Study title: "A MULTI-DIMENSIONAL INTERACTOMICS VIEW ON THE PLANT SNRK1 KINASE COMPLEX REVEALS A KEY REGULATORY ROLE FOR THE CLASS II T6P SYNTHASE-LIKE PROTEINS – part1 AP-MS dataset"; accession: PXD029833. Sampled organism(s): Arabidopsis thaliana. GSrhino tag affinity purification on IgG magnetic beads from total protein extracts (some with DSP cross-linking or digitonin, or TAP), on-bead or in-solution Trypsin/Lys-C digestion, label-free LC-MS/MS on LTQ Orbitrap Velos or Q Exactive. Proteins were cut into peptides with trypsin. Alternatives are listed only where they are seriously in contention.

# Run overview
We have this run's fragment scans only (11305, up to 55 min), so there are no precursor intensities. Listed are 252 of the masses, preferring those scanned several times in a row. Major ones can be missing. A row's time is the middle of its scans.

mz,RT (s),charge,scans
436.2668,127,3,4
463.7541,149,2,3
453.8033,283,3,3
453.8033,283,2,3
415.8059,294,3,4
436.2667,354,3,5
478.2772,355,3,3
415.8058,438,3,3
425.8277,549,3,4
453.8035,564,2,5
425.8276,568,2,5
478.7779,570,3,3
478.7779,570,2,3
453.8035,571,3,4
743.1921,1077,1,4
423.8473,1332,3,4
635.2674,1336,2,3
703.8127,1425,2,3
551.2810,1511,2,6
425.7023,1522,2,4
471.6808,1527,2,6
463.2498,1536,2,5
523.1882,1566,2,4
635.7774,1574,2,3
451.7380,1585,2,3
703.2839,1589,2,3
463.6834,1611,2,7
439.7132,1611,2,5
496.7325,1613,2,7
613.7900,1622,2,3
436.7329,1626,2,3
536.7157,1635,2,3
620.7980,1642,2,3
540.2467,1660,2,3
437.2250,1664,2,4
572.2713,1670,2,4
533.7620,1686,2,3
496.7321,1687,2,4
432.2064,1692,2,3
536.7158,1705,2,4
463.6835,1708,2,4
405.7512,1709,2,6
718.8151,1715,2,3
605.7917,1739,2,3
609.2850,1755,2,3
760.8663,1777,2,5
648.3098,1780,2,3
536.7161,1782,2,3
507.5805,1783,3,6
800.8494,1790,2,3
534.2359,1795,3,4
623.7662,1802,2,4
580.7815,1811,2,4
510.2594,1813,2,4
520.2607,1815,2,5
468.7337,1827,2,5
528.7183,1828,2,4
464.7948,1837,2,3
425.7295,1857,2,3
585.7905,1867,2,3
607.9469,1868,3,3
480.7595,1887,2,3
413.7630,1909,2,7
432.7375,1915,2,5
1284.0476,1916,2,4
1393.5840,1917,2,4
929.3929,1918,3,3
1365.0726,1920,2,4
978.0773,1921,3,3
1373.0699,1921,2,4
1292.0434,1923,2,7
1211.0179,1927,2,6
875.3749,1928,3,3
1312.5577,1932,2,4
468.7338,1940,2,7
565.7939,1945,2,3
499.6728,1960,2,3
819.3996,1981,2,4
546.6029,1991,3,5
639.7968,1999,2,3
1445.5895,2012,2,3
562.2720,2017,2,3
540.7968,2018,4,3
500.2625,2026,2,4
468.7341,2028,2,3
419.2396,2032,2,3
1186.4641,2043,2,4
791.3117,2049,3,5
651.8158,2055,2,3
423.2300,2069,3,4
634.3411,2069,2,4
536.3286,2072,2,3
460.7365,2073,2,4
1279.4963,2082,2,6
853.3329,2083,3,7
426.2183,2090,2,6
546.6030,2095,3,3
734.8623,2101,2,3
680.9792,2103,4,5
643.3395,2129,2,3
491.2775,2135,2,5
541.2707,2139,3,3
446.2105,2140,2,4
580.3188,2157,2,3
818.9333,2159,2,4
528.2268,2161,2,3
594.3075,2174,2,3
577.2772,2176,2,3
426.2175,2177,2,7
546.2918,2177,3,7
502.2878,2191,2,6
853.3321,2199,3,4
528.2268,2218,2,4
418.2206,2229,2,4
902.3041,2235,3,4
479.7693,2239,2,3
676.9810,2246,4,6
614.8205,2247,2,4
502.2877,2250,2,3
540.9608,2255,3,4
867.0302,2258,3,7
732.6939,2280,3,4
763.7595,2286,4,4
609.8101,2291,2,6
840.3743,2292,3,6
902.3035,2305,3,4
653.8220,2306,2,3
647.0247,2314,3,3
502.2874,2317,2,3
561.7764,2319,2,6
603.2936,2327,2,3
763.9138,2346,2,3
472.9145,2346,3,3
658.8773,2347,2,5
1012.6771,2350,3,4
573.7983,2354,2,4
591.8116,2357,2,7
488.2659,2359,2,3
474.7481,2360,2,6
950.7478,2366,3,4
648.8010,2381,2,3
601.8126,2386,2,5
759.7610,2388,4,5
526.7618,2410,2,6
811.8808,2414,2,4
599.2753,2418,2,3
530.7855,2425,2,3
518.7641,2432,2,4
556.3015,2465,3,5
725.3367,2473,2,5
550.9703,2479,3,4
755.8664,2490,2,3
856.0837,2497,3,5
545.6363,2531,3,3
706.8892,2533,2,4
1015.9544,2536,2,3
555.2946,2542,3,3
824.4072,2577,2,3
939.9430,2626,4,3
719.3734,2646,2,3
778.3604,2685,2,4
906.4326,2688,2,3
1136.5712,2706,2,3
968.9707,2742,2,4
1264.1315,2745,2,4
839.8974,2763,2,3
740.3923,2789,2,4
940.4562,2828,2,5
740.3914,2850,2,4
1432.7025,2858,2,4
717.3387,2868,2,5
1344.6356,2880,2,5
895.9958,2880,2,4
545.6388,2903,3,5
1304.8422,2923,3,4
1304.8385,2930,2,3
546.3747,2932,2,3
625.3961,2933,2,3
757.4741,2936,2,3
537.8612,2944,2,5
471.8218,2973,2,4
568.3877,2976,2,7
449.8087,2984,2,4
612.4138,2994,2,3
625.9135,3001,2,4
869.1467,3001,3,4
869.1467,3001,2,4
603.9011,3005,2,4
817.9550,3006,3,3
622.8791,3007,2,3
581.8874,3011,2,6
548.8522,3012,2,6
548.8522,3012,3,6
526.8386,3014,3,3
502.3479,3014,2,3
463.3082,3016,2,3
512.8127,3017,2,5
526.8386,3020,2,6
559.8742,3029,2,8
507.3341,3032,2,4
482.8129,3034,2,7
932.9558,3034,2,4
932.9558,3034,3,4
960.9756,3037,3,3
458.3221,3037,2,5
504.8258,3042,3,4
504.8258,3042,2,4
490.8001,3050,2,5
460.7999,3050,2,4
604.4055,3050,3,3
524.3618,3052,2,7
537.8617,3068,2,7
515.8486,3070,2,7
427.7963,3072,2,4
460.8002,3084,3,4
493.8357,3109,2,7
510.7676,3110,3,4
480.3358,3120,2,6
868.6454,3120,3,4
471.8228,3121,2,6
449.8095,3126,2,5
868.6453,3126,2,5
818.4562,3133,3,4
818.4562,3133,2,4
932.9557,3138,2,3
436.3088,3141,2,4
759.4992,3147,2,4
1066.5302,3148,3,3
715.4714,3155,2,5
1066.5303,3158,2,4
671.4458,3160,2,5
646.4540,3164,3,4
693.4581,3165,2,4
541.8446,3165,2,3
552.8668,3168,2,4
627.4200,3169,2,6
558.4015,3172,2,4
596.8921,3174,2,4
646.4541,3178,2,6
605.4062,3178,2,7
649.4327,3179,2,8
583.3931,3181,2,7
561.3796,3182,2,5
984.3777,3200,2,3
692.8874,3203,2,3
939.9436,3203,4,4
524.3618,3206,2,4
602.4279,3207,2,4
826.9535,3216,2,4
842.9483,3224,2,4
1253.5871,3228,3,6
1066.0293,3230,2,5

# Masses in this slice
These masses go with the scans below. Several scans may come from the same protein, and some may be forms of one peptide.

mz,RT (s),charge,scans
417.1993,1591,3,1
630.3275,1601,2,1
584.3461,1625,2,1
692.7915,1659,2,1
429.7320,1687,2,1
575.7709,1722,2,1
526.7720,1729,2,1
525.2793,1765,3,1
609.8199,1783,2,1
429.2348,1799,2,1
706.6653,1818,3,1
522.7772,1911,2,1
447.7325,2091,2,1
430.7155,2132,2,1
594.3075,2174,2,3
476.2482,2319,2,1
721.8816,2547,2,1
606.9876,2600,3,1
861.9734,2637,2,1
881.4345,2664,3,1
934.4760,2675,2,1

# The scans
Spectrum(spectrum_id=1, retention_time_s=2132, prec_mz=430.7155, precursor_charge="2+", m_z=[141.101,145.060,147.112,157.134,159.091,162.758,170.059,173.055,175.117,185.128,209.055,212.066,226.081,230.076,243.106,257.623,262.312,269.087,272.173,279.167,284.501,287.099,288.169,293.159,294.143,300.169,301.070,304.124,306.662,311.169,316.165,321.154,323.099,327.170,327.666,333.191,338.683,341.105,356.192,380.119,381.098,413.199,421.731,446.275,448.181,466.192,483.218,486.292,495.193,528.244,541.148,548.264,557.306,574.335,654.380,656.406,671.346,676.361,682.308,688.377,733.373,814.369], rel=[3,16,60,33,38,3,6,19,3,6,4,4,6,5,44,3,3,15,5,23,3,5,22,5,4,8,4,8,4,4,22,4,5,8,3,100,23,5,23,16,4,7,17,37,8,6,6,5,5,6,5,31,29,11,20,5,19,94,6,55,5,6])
Top hit: GDNQLWK - 99%
Annotated peaks:
ion	m/z
y1	147.112
y2	333.191
y3	446.275
y4	574.335
y5	688.377
b2	173.055
b3	287.099
b5	528.244
y2-NH3	316.165
y4-NH3	557.306
y5-NH3	671.346
b3-H2O	269.087
a2	145.060
internal DN	230.076
internal LW-CO	272.173
internal LW	300.169
internal NQL	356.192
immonium W	159.091

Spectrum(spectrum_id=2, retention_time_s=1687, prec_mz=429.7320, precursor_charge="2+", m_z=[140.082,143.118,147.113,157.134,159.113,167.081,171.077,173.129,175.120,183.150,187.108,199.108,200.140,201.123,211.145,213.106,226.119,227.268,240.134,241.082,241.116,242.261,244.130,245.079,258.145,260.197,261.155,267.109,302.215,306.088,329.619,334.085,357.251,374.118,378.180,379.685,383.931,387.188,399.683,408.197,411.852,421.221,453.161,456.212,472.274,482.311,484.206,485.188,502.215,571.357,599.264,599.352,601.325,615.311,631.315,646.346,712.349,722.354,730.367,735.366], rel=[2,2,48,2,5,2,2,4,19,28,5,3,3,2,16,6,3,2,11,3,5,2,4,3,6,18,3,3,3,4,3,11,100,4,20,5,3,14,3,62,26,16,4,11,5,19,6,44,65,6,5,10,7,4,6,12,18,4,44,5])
Top hit: KEEDPLK - 99%
Annotated peaks:
ion	m/z
y1	147.113
y2	260.197
y3	357.251
y4	472.274
y5	601.325
y6	730.367
b2	258.145
b3	387.188
b4	502.215
b5	599.264
b6	712.349
b2-H2O	240.134
b2-NH3	241.116
b4-H2O	484.206
b4-NH3	485.188
precursor-NH3^2	421.221
internal PL-CO	183.150
internal PL	211.145
internal ED	245.079
internal EED	374.118

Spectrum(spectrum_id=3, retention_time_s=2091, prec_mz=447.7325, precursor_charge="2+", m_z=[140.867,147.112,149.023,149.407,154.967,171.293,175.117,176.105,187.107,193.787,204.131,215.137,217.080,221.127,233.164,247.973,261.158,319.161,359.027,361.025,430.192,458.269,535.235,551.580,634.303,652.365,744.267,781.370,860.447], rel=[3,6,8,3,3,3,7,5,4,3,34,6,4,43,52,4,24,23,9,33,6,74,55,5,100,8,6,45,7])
Top hit: LFVSEDGK - 99%
Annotated peaks:
ion	m/z
y1	147.112
y2	204.131
y3	319.161
y5	535.235
y6	634.303
y7	781.370
b2	261.158
y2-NH3	187.107
y4-H2O	430.192
a2	233.164
internal SE	217.080

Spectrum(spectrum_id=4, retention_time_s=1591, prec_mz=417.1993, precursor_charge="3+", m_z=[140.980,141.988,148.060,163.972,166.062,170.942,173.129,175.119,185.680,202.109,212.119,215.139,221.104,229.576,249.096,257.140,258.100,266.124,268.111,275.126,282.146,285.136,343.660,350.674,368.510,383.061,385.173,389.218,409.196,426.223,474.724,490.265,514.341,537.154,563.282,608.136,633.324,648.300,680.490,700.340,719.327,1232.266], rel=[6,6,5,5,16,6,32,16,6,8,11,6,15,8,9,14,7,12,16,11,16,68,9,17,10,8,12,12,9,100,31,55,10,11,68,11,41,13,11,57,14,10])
Top hit: FHQHHHHNR - 99%
Annotated peaks:
ion	m/z
y1	175.119
y3	426.223
y4	563.282
y4^2	282.146
y5	700.340
y5^2	350.674
b2	285.136
y3-NH3	409.196
y7-NH3^2	474.724
a2	257.140
internal HQ	266.124
internal HH	275.126

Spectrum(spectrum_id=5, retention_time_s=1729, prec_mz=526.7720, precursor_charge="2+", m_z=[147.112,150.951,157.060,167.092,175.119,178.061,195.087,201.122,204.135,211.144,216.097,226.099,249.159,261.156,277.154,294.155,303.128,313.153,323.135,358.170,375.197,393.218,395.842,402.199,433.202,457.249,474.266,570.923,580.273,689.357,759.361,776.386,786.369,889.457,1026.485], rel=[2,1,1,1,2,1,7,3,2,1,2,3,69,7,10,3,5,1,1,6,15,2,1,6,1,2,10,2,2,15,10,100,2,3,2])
Top hit: YISSQVNNK - 99%
Annotated peaks:
ion	m/z
y1	147.112
y2	261.156
y3	375.197
y4	474.266
y6	689.357
y7	776.386
b2	277.154
y3-NH3	358.170
y7-NH3	759.361
b4-H2O	433.202
a2	249.159
internal IS	201.122
internal SQ	216.097
internal SSQ	303.128
internal SSQV	402.199

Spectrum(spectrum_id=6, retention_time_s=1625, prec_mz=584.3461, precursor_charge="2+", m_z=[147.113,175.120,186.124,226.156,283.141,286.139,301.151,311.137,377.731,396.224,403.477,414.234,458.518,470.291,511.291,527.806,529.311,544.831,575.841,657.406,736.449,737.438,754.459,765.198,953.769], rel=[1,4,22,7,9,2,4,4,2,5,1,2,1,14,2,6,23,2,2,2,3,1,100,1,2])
Top hit: LDGKPKPVASR - 99%
Annotated peaks:
ion	m/z
y1	175.120
y5	529.311
y6	657.406
y7	754.459
y7^2	377.731
y9^2	470.291
y10^2	527.806
b3	286.139
b4	414.234
b5	511.291
y7-NH3	737.438
b4-H2O	396.224
precursor-NH3^2	575.841
internal GK	186.124
internal KP	226.156
internal DGK	301.151

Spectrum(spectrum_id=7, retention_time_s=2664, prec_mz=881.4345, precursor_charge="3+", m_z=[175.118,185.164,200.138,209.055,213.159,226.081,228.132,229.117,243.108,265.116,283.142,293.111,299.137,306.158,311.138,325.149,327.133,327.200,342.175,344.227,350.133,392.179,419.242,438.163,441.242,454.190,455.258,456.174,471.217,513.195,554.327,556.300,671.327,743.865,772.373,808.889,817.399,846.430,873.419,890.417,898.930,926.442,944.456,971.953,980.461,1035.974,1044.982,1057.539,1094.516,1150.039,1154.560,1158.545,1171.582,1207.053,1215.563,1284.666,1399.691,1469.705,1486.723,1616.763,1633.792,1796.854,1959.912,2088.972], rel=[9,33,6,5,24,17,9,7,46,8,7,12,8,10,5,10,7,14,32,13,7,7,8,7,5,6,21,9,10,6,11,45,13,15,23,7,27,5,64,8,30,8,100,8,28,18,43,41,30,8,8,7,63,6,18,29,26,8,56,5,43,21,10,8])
Top hit: IVNQVEYYFSDLNLATTDHLMR - 99%
Annotated peaks:
ion	m/z
y1	175.118
y2	306.158
y3	419.242
y4	556.300
y5	671.327
y6	772.373
y7	873.419
y8	944.456
y9	1057.539
y10	1171.582
y11	1284.666
y12	1399.691
y13	1486.723
y13^2	743.865
y14	1633.792
y14^2	817.399
y15	1796.854
y15^2	898.930
y16	1959.912
y16^2	980.461
y17	2088.972
y17^2	1044.982
y18^2	1094.516
y19^2	1158.545
y20^2	1215.563
b2	213.159
b3	327.200
b4	455.258
b5	554.327
b7	846.430
y8-H2O	926.442
y10-NH3	1154.560
y13-NH3	1469.705
y14-NH3	1616.763
y14-NH3^2	808.889
y15-NH3^2	890.417
y16-NH3^2	971.953
y17-H2O^2	1035.974
y19-NH3^2	1150.039
y20-NH3^2	1207.053
a2	185.164
internal QV-CO	200.138
internal QV	228.132
internal VE	229.117
internal NQ	243.108
internal EY-CO	265.116
internal YF-CO	283.142
internal EY	293.111
internal YY-CO	299.137
internal YF	311.138
internal YY	327.133
internal VNQ	342.175
internal FSD	350.133
internal VEY	392.179
internal EYY-H2O	438.163
internal VNQV	441.242
internal EYY	456.174
internal NQVE	471.217
internal YFSD	513.195

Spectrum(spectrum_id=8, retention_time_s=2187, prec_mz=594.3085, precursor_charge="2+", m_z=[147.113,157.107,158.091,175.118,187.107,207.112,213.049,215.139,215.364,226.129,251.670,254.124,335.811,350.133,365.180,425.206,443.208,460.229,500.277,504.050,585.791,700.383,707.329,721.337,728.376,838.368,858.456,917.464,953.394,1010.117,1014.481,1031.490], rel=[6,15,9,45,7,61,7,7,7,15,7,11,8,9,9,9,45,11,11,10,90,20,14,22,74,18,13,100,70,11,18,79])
Top hit: RNPVGGFPMGR - 99%
Annotated peaks:
ion	m/z
y1	175.118
y4	460.229
y7	721.337
y9	917.464
y10	1031.490
b7	728.376
y1-H2O	157.107
y1-NH3	158.091
y4-NH3	443.208
y10-NH3	1014.481
b2-NH3	254.124
a7	700.383
precursor-NH3^2	585.791

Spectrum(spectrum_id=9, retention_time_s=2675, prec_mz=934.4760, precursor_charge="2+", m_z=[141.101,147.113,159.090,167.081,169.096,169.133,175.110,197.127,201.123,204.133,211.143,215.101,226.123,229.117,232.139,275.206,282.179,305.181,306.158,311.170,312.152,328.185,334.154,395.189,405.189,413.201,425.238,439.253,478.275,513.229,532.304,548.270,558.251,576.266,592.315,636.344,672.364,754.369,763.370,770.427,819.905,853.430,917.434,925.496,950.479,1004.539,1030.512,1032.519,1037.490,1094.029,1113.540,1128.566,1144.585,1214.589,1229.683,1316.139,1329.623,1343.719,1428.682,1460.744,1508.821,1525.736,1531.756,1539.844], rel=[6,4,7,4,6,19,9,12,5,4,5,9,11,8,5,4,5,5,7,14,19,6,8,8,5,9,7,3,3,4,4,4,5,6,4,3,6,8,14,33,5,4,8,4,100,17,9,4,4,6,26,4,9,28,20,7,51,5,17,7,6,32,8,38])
Top hit: LDLPVDTYPNFNFVGR as its M+1 isotope - 99%
Annotated peaks:
ion	m/z
y2	232.139
y4	478.275
y5	592.315
y7	853.430
y8	950.479
y9	1113.540
y10	1214.589
y11	1329.623
y12	1428.682
y13	1525.736
y13^2	763.370
y14^2	819.905
b2	229.117
b4	439.253
y13-H2O^2	754.369
a2	201.123
internal PV-CO	169.133
internal PV	197.127
internal LP	211.143
internal VD	215.101
internal PVD	312.152
internal PVDT	413.201
internal DLPV	425.238
internal PVDTY	576.266

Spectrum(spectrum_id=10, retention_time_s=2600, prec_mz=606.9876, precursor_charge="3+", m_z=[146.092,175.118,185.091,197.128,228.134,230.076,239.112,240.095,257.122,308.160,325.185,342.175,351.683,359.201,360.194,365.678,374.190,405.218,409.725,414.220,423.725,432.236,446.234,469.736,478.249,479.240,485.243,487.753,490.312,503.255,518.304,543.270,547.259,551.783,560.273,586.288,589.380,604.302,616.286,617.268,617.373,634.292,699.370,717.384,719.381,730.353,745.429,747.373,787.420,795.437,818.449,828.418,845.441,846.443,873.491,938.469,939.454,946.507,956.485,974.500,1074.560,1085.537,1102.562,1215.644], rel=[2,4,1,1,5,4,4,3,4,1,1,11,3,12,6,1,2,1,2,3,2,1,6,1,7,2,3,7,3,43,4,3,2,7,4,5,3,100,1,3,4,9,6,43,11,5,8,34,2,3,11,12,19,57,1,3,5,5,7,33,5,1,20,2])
Top hit: NDFR(me)SIVQQLTGSPSR - 85%
Annotated peaks:
ion	m/z
y1	175.118
y3	359.201
y4	446.234
y5	503.255
y6	604.302
y7	717.384
y8	845.441
y14^2	795.437
b2	230.076
b4	547.259
b5	634.292
b6	747.373
b6^2	374.190
b7	846.443
b7^2	423.725
b8	974.500
b8^2	487.753
b9	1102.562
b9^2	551.783
b10	1215.644
y3-NH3	342.175
y5-H2O	485.243
y6-H2O	586.288
y7-H2O	699.370
y8-NH3	828.418
y8-H2O^2	414.220
y9-H2O^2	478.249
b5-H2O	616.286
b5-NH3	617.268
b6-NH3	730.353
b6-NH3^2	365.678
b8-H2O	956.485
b8-NH3^2	479.240
b9-NH3	1085.537
b9-NH3^2	543.270
a6	719.381
a7	818.449
a8	946.507
a9	1074.560
internal SP	185.091
internal VQ	228.134
internal QQ	257.122
internal FR(me)SI	518.304

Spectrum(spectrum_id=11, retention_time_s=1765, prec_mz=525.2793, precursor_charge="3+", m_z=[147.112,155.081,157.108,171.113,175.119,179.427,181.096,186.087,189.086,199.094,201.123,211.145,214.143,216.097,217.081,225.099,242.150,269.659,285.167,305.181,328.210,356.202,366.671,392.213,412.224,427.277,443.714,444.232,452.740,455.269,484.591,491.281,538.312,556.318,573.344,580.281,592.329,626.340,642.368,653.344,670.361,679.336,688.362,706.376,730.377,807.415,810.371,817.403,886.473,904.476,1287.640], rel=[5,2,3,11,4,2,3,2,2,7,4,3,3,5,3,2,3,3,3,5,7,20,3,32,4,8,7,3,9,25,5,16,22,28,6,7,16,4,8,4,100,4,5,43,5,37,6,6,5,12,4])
Top hit: RQAVTNPTNTVSGTK - 99%
Annotated peaks:
ion	m/z
y1	147.112
y3	305.181
y4	392.213
y5	491.281
y6	592.329
y7	706.376
y8	807.415
y9	904.476
y9^2	452.740
b2	285.167
b3	356.202
b4	455.269
b5	556.318
b6	670.361
y7-H2O	688.362
b5-H2O	538.312
b5-H2O^2	269.659
a3	328.210
a4	427.277
a6	642.368
internal AV	171.113
internal VT	201.123
internal TN	216.097

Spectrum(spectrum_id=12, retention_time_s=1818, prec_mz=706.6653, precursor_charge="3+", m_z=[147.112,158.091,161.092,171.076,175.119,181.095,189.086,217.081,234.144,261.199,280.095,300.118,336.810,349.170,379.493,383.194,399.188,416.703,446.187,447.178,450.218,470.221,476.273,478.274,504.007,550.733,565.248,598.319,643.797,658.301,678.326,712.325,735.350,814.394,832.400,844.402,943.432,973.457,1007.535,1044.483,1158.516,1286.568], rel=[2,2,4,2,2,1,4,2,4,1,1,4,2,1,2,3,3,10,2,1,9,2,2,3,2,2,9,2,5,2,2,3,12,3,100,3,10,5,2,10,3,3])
Top hit: TSEEKPTAEANQPGLDSESK - 99%
Annotated peaks:
ion	m/z
y1	147.112
y2	234.144
y4	450.218
y5	565.248
y6	678.326
y7	735.350
y8	832.400
y8^2	416.703
b2	189.086
b4	447.178
b8	844.402
b9	973.457
b10	1044.483
b11	1158.516
b12	1286.568
b12^2	643.797
y8-H2O	814.394
y9-NH3	943.432
b2-H2O	171.076
b3-H2O	300.118
b14-NH3^2	712.325
a2	161.092
internal SE	217.081
internal PGLD	383.194
internal PTAE	399.188
internal PTAEA	470.221

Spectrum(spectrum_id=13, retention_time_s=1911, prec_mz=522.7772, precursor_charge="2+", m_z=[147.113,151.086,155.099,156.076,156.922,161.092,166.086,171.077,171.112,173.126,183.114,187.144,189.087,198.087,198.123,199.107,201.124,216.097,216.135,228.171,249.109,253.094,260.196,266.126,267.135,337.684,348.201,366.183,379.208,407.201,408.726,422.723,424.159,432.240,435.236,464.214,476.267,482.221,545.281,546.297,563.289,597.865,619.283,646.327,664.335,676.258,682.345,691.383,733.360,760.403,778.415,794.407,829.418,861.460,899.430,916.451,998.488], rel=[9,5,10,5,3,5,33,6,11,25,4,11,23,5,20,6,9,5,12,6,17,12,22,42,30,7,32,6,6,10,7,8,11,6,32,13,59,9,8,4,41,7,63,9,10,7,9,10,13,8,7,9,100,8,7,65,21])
Top hit: KSPLHQSTF - 99%
Annotated peaks:
ion	m/z
y1	166.086
y2	267.135
y4	482.221
y5	619.283
y7	829.418
y8	916.451
b2	216.135
b6	691.383
b7	778.415
y4-H2O	464.214
y8-NH3	899.430
b2-H2O	198.123
b2-NH3	199.107
b5-NH3	546.297
b6-NH3^2	337.684
b7-H2O	760.403
b8-H2O	861.460
internal ST-CO	161.092
internal ST-H2O	171.077
internal ST	189.087
internal QS-H2O	198.087
internal QS	216.097
internal HQ	266.126
internal PLH	348.201
internal LHQ	379.208
internal SPLH	435.236
internal PLHQS	563.289

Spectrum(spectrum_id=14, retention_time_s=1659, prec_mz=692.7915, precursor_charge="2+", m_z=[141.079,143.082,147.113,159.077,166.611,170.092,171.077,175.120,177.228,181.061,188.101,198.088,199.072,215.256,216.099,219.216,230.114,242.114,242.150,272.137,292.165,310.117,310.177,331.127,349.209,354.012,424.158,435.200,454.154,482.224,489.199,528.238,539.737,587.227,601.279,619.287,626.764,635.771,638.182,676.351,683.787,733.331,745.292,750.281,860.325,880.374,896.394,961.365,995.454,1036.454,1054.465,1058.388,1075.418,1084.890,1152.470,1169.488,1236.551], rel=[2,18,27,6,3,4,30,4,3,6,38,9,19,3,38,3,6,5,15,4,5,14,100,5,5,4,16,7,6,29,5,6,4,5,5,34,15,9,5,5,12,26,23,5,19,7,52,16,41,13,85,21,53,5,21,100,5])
Top hit: NTDGTYNHGDYK - 99%
Annotated peaks:
ion	m/z
y1	147.113
y2	310.177
y4	482.224
y5	619.287
y6	733.331
y7	896.394
y9	1054.465
y10	1169.488
y11^2	635.771
b2	216.099
b3	331.127
b5	489.199
b10	1075.418
y2-H2O	292.165
y5-H2O	601.279
y9-H2O	1036.454
y10-NH3	1152.470
y11-H2O^2	626.764
b2-H2O	198.088
b2-NH3	199.072
b10-NH3	1058.388
a2	188.101
precursor-H2O^2	683.787
internal GT	159.077
internal HGD	310.117
internal NHGD	424.158

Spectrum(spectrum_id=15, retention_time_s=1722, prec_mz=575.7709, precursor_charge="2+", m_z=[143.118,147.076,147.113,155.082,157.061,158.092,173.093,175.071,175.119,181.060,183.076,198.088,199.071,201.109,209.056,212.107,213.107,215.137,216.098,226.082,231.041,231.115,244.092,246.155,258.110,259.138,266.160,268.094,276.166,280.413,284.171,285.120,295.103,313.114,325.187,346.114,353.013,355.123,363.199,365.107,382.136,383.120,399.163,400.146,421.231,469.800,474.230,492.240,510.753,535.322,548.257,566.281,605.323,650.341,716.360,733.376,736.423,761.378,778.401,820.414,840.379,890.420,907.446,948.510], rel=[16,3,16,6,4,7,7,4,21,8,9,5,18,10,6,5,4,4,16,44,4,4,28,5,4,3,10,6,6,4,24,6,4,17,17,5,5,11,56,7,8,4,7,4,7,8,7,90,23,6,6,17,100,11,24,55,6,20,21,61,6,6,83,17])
Top hit: ENSSQLESTR - 99%
Annotated peaks:
ion	m/z
y1	175.119
y2	276.166
y3	363.199
y4	492.240
y5	605.323
y6	733.376
y7	820.414
y8	907.446
b2	244.092
y1-NH3	158.092
y2-NH3	259.138
y4-H2O	474.230
y6-NH3	716.360
y8-NH3	890.420
b2-H2O	226.082
b3-H2O	313.114
b4-H2O	400.146
a2	216.098
internal SS-CO	147.076
internal SS-H2O	157.061
internal SS	175.071

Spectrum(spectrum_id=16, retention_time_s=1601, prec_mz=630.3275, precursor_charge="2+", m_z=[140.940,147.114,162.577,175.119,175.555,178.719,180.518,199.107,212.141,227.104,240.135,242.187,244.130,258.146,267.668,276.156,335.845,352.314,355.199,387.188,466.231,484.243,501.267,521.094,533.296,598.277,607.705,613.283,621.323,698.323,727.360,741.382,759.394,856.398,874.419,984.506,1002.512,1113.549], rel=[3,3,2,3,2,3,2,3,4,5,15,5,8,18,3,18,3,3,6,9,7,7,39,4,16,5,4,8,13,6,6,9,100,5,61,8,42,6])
Top hit: GSIKDPEKEEK - 99%
Annotated peaks:
ion	m/z
y1	147.114
y2	276.156
y4	533.296
y6	759.394
y7	874.419
y8	1002.512
b3	258.146
b5	501.267
b7	727.360
b9	984.506
b10	1113.549
y3-H2O	387.188
y6-H2O	741.382
y7-H2O	856.398
b3-H2O	240.135
b5-NH3	484.243
precursor-H2O^2	621.323
internal PE-CO	199.107
internal PE	227.104
internal IK	242.187
internal KD	244.130
internal PEK	355.199
internal PEKEE	613.283

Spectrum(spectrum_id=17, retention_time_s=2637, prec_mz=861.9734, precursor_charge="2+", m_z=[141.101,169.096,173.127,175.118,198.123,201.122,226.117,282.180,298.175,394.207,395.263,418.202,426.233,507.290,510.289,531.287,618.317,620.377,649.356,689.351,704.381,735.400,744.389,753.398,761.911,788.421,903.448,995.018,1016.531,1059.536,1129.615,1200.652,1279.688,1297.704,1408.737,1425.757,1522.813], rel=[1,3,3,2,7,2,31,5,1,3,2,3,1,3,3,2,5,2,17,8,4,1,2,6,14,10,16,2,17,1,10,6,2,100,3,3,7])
Top hit: SLPQPALLDVASIGADR - 99%
Annotated peaks:
ion	m/z
y1	175.118
y4	418.202
y5	531.287
y6	618.317
y7	689.351
y8	788.421
y9	903.448
y10	1016.531
y11	1129.615
y12	1200.652
y13	1297.704
y13^2	649.356
y14	1425.757
y15	1522.813
y15^2	761.911
b2	201.122
b3	298.175
b4	426.233
y13-H2O	1279.688
y14-NH3	1408.737
y14-H2O^2	704.381
y15-NH3^2	753.398
a2	173.127
internal PA-CO	141.101
internal PA	169.096
internal PQ-CO	198.123
internal PQ	226.117
internal PAL	282.180
internal PQPA	394.207
internal PALL	395.263
internal PQPAL	507.290
internal PALLD	510.289
internal PQPALL	620.377

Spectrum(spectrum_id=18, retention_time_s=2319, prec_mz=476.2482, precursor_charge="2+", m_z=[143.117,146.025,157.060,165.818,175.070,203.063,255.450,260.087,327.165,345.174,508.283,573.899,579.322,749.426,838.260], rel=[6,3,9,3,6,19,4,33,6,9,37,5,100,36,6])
Top hit: SDGIAGLYR - 99%
Annotated peaks:
ion	m/z
y4	508.283
y5	579.322
y7	749.426
b2	203.063
b3	260.087
a2	175.070

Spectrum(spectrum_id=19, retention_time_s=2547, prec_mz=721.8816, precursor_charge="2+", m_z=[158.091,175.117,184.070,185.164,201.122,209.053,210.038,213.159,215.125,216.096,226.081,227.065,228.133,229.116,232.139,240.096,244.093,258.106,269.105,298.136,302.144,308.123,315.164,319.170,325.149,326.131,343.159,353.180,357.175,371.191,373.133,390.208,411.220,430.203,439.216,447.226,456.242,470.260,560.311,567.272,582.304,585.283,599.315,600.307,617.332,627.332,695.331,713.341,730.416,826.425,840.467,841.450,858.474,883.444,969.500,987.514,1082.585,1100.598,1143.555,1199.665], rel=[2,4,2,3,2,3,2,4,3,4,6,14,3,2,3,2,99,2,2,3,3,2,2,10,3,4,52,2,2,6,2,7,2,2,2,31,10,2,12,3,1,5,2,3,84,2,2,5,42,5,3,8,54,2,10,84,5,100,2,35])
Top hit: DQVLEQLGLGASGR - 99%
Annotated peaks:
ion	m/z
y1	175.117
y2	232.139
y3	319.170
y4	390.208
y5	447.226
y6	560.311
y7	617.332
y8	730.416
y9	858.474
y10	987.514
y11	1100.598
y12	1199.665
b2	244.093
b3	343.159
b4	456.242
b5	585.283
b6	713.341
b7	826.425
b8	883.444
y1-NH3	158.091
y3-NH3	302.144
y5-NH3	430.203
y7-NH3	600.307
y9-H2O	840.467
y9-NH3	841.450
y10-H2O	969.500
y11-H2O	1082.585
b2-H2O	226.081
b2-NH3	227.065
b3-H2O	325.149
b3-NH3	326.131
b4-NH3	439.216
b5-H2O	567.272
b6-H2O	695.331
a2	216.096
a3	315.164
internal VL-CO	185.164
internal VL	213.159
internal QV	228.133
internal EQ-H2O	240.096
internal EQ	258.106
internal LEQ-H2O	353.180
internal LEQ	371.191
internal QVLE	470.260

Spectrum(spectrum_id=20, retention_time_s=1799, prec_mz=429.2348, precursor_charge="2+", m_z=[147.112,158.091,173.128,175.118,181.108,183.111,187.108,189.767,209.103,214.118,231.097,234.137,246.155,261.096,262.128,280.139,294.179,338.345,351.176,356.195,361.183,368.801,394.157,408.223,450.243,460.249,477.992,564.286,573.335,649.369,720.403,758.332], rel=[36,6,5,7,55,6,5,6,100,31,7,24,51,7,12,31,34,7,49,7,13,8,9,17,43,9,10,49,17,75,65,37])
Top hit: HAAAVNFK - 99%
Annotated peaks:
ion	m/z
y1	147.112
y2	294.179
y3	408.223
y6	649.369
y7	720.403
b2	209.103
b3	280.139
b4	351.176
b5	450.243
b6	564.286
b3-H2O	262.128
a2	181.108
internal VN	214.118
internal VNF	361.183

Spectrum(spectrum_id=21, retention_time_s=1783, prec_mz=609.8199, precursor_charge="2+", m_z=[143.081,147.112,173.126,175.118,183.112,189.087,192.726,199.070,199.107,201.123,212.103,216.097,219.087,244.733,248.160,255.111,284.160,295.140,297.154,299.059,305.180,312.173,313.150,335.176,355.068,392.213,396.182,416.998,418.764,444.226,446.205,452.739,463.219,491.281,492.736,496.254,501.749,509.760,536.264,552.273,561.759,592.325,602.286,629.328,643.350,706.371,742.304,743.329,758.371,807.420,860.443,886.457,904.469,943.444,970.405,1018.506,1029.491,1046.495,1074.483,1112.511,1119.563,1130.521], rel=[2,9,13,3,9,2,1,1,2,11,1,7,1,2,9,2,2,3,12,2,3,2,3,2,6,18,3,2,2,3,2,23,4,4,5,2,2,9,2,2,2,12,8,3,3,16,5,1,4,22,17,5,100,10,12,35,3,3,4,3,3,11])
Relative to scan 11, this peptide measures about 355.19 Da lighter. Shared peaks include that scan's y3, y4, y5, y6, y7, y8, y9 and y9^2. Shifted by that mass: scan 11's b5 to 201.123 (b2 here).
Top hit: VTNPTNTVSGTK - 99%
Annotated peaks:
ion	m/z
y1	147.112
y2	248.160
y3	305.180
y4	392.213
y5	491.281
y6	592.325
y7	706.371
y8	807.420
y9	904.469
y9^2	452.739
y10	1018.506
y10^2	509.760
y11	1119.563
b2	201.123
y9-H2O	886.457
y9-NH3^2	444.226
b2-H2O	183.112
b3-H2O	297.154
a2	173.126
internal PT	199.107
internal NP	212.103
internal TN	216.097
internal TNP-H2O	295.140
internal TNP	313.150

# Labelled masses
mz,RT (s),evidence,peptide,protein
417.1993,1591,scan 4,FHQHHHHNR,LARP6B
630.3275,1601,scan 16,GSIKDPEKEEK,At3g08620
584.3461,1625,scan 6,LDGKPKPVASR,At3g53970
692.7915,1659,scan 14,NTDGTYNHGDYK,BRR2A
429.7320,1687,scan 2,KEEDPLK,CAS
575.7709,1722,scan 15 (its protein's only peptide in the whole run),ENSSQLESTR,RRP6L2 (rests on one peptide)
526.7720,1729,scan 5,YISSQVNNK,a variant or close relative of BRR2A
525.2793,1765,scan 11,RQAVTNPTNTVSGTK,HSP70-10
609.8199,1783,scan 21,VTNPTNTVSGTK,HSP70-10
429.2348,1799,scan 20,HAAAVNFK,CAS
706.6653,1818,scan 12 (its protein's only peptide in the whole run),TSEEKPTAEANQPGLDSESK,Mge2 (rests on one peptide)
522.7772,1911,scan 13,KSPLHQSTF,IKU1
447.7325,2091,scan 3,LFVSEDGK,LARP6B
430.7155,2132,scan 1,GDNQLWK,EULS3
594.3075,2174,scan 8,RNPVGGFPMGR,SEC23B
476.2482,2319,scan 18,SDGIAGLYR,AAC2
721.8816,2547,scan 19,DQVLEQLGLGASGR,SEC23B
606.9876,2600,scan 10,NDFR(me)SIVQQLTGSPSR,IKU1
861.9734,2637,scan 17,SLPQPALLDVASIGADR,SEC23B
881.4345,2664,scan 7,IVNQVEYYFSDLNLATTDHLMR,LARP6B
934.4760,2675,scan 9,LDLPVDTYPNFNFVGR as its M+1 isotope,At3g08620

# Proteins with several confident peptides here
- Scans 2 and 20: 2 peptides of Exportin-2 (CAS, Q9ZPY7). These scans cover residues 61-68 and 914-920 of its 972 residues.
- Scans 3, 4 and 7: 3 peptides of La-related protein 6B (LARP6B, O80567). These scans cover residues 117-125, 197-218 and 259-266 of its 545 residues.
- Scans 5 and 14: 2 peptides of DExH-box ATP-dependent RNA helicase DExH12 (BRR2A, Q9SYP1) or of its close relatives.
- Scans 8, 17 and 19: 3 peptides of Protein transport protein SEC23 B (SEC23B, Q8H0S3). These scans cover residues 211-235 and 651-667 of its 783 residues.
- Scans 9 and 16: 2 peptides of KH domain-containing protein At3g08620 (At3g08620, Q8GYR4). These scans cover residues 139-154 and 180-190 of its 283 residues.
- Scans 10 and 13: 2 peptides of Protein HAIKU1 (IKU1, O82170). These scans cover residues 21-29 and 53-68 of its 402 residues.
- Scans 11 and 21: 2 peptides of Heat shock 70 kDa protein 10, mitochondrial (HSP70-10, Q9LDZ0). These scans cover residues 111-125 of its 682 residues.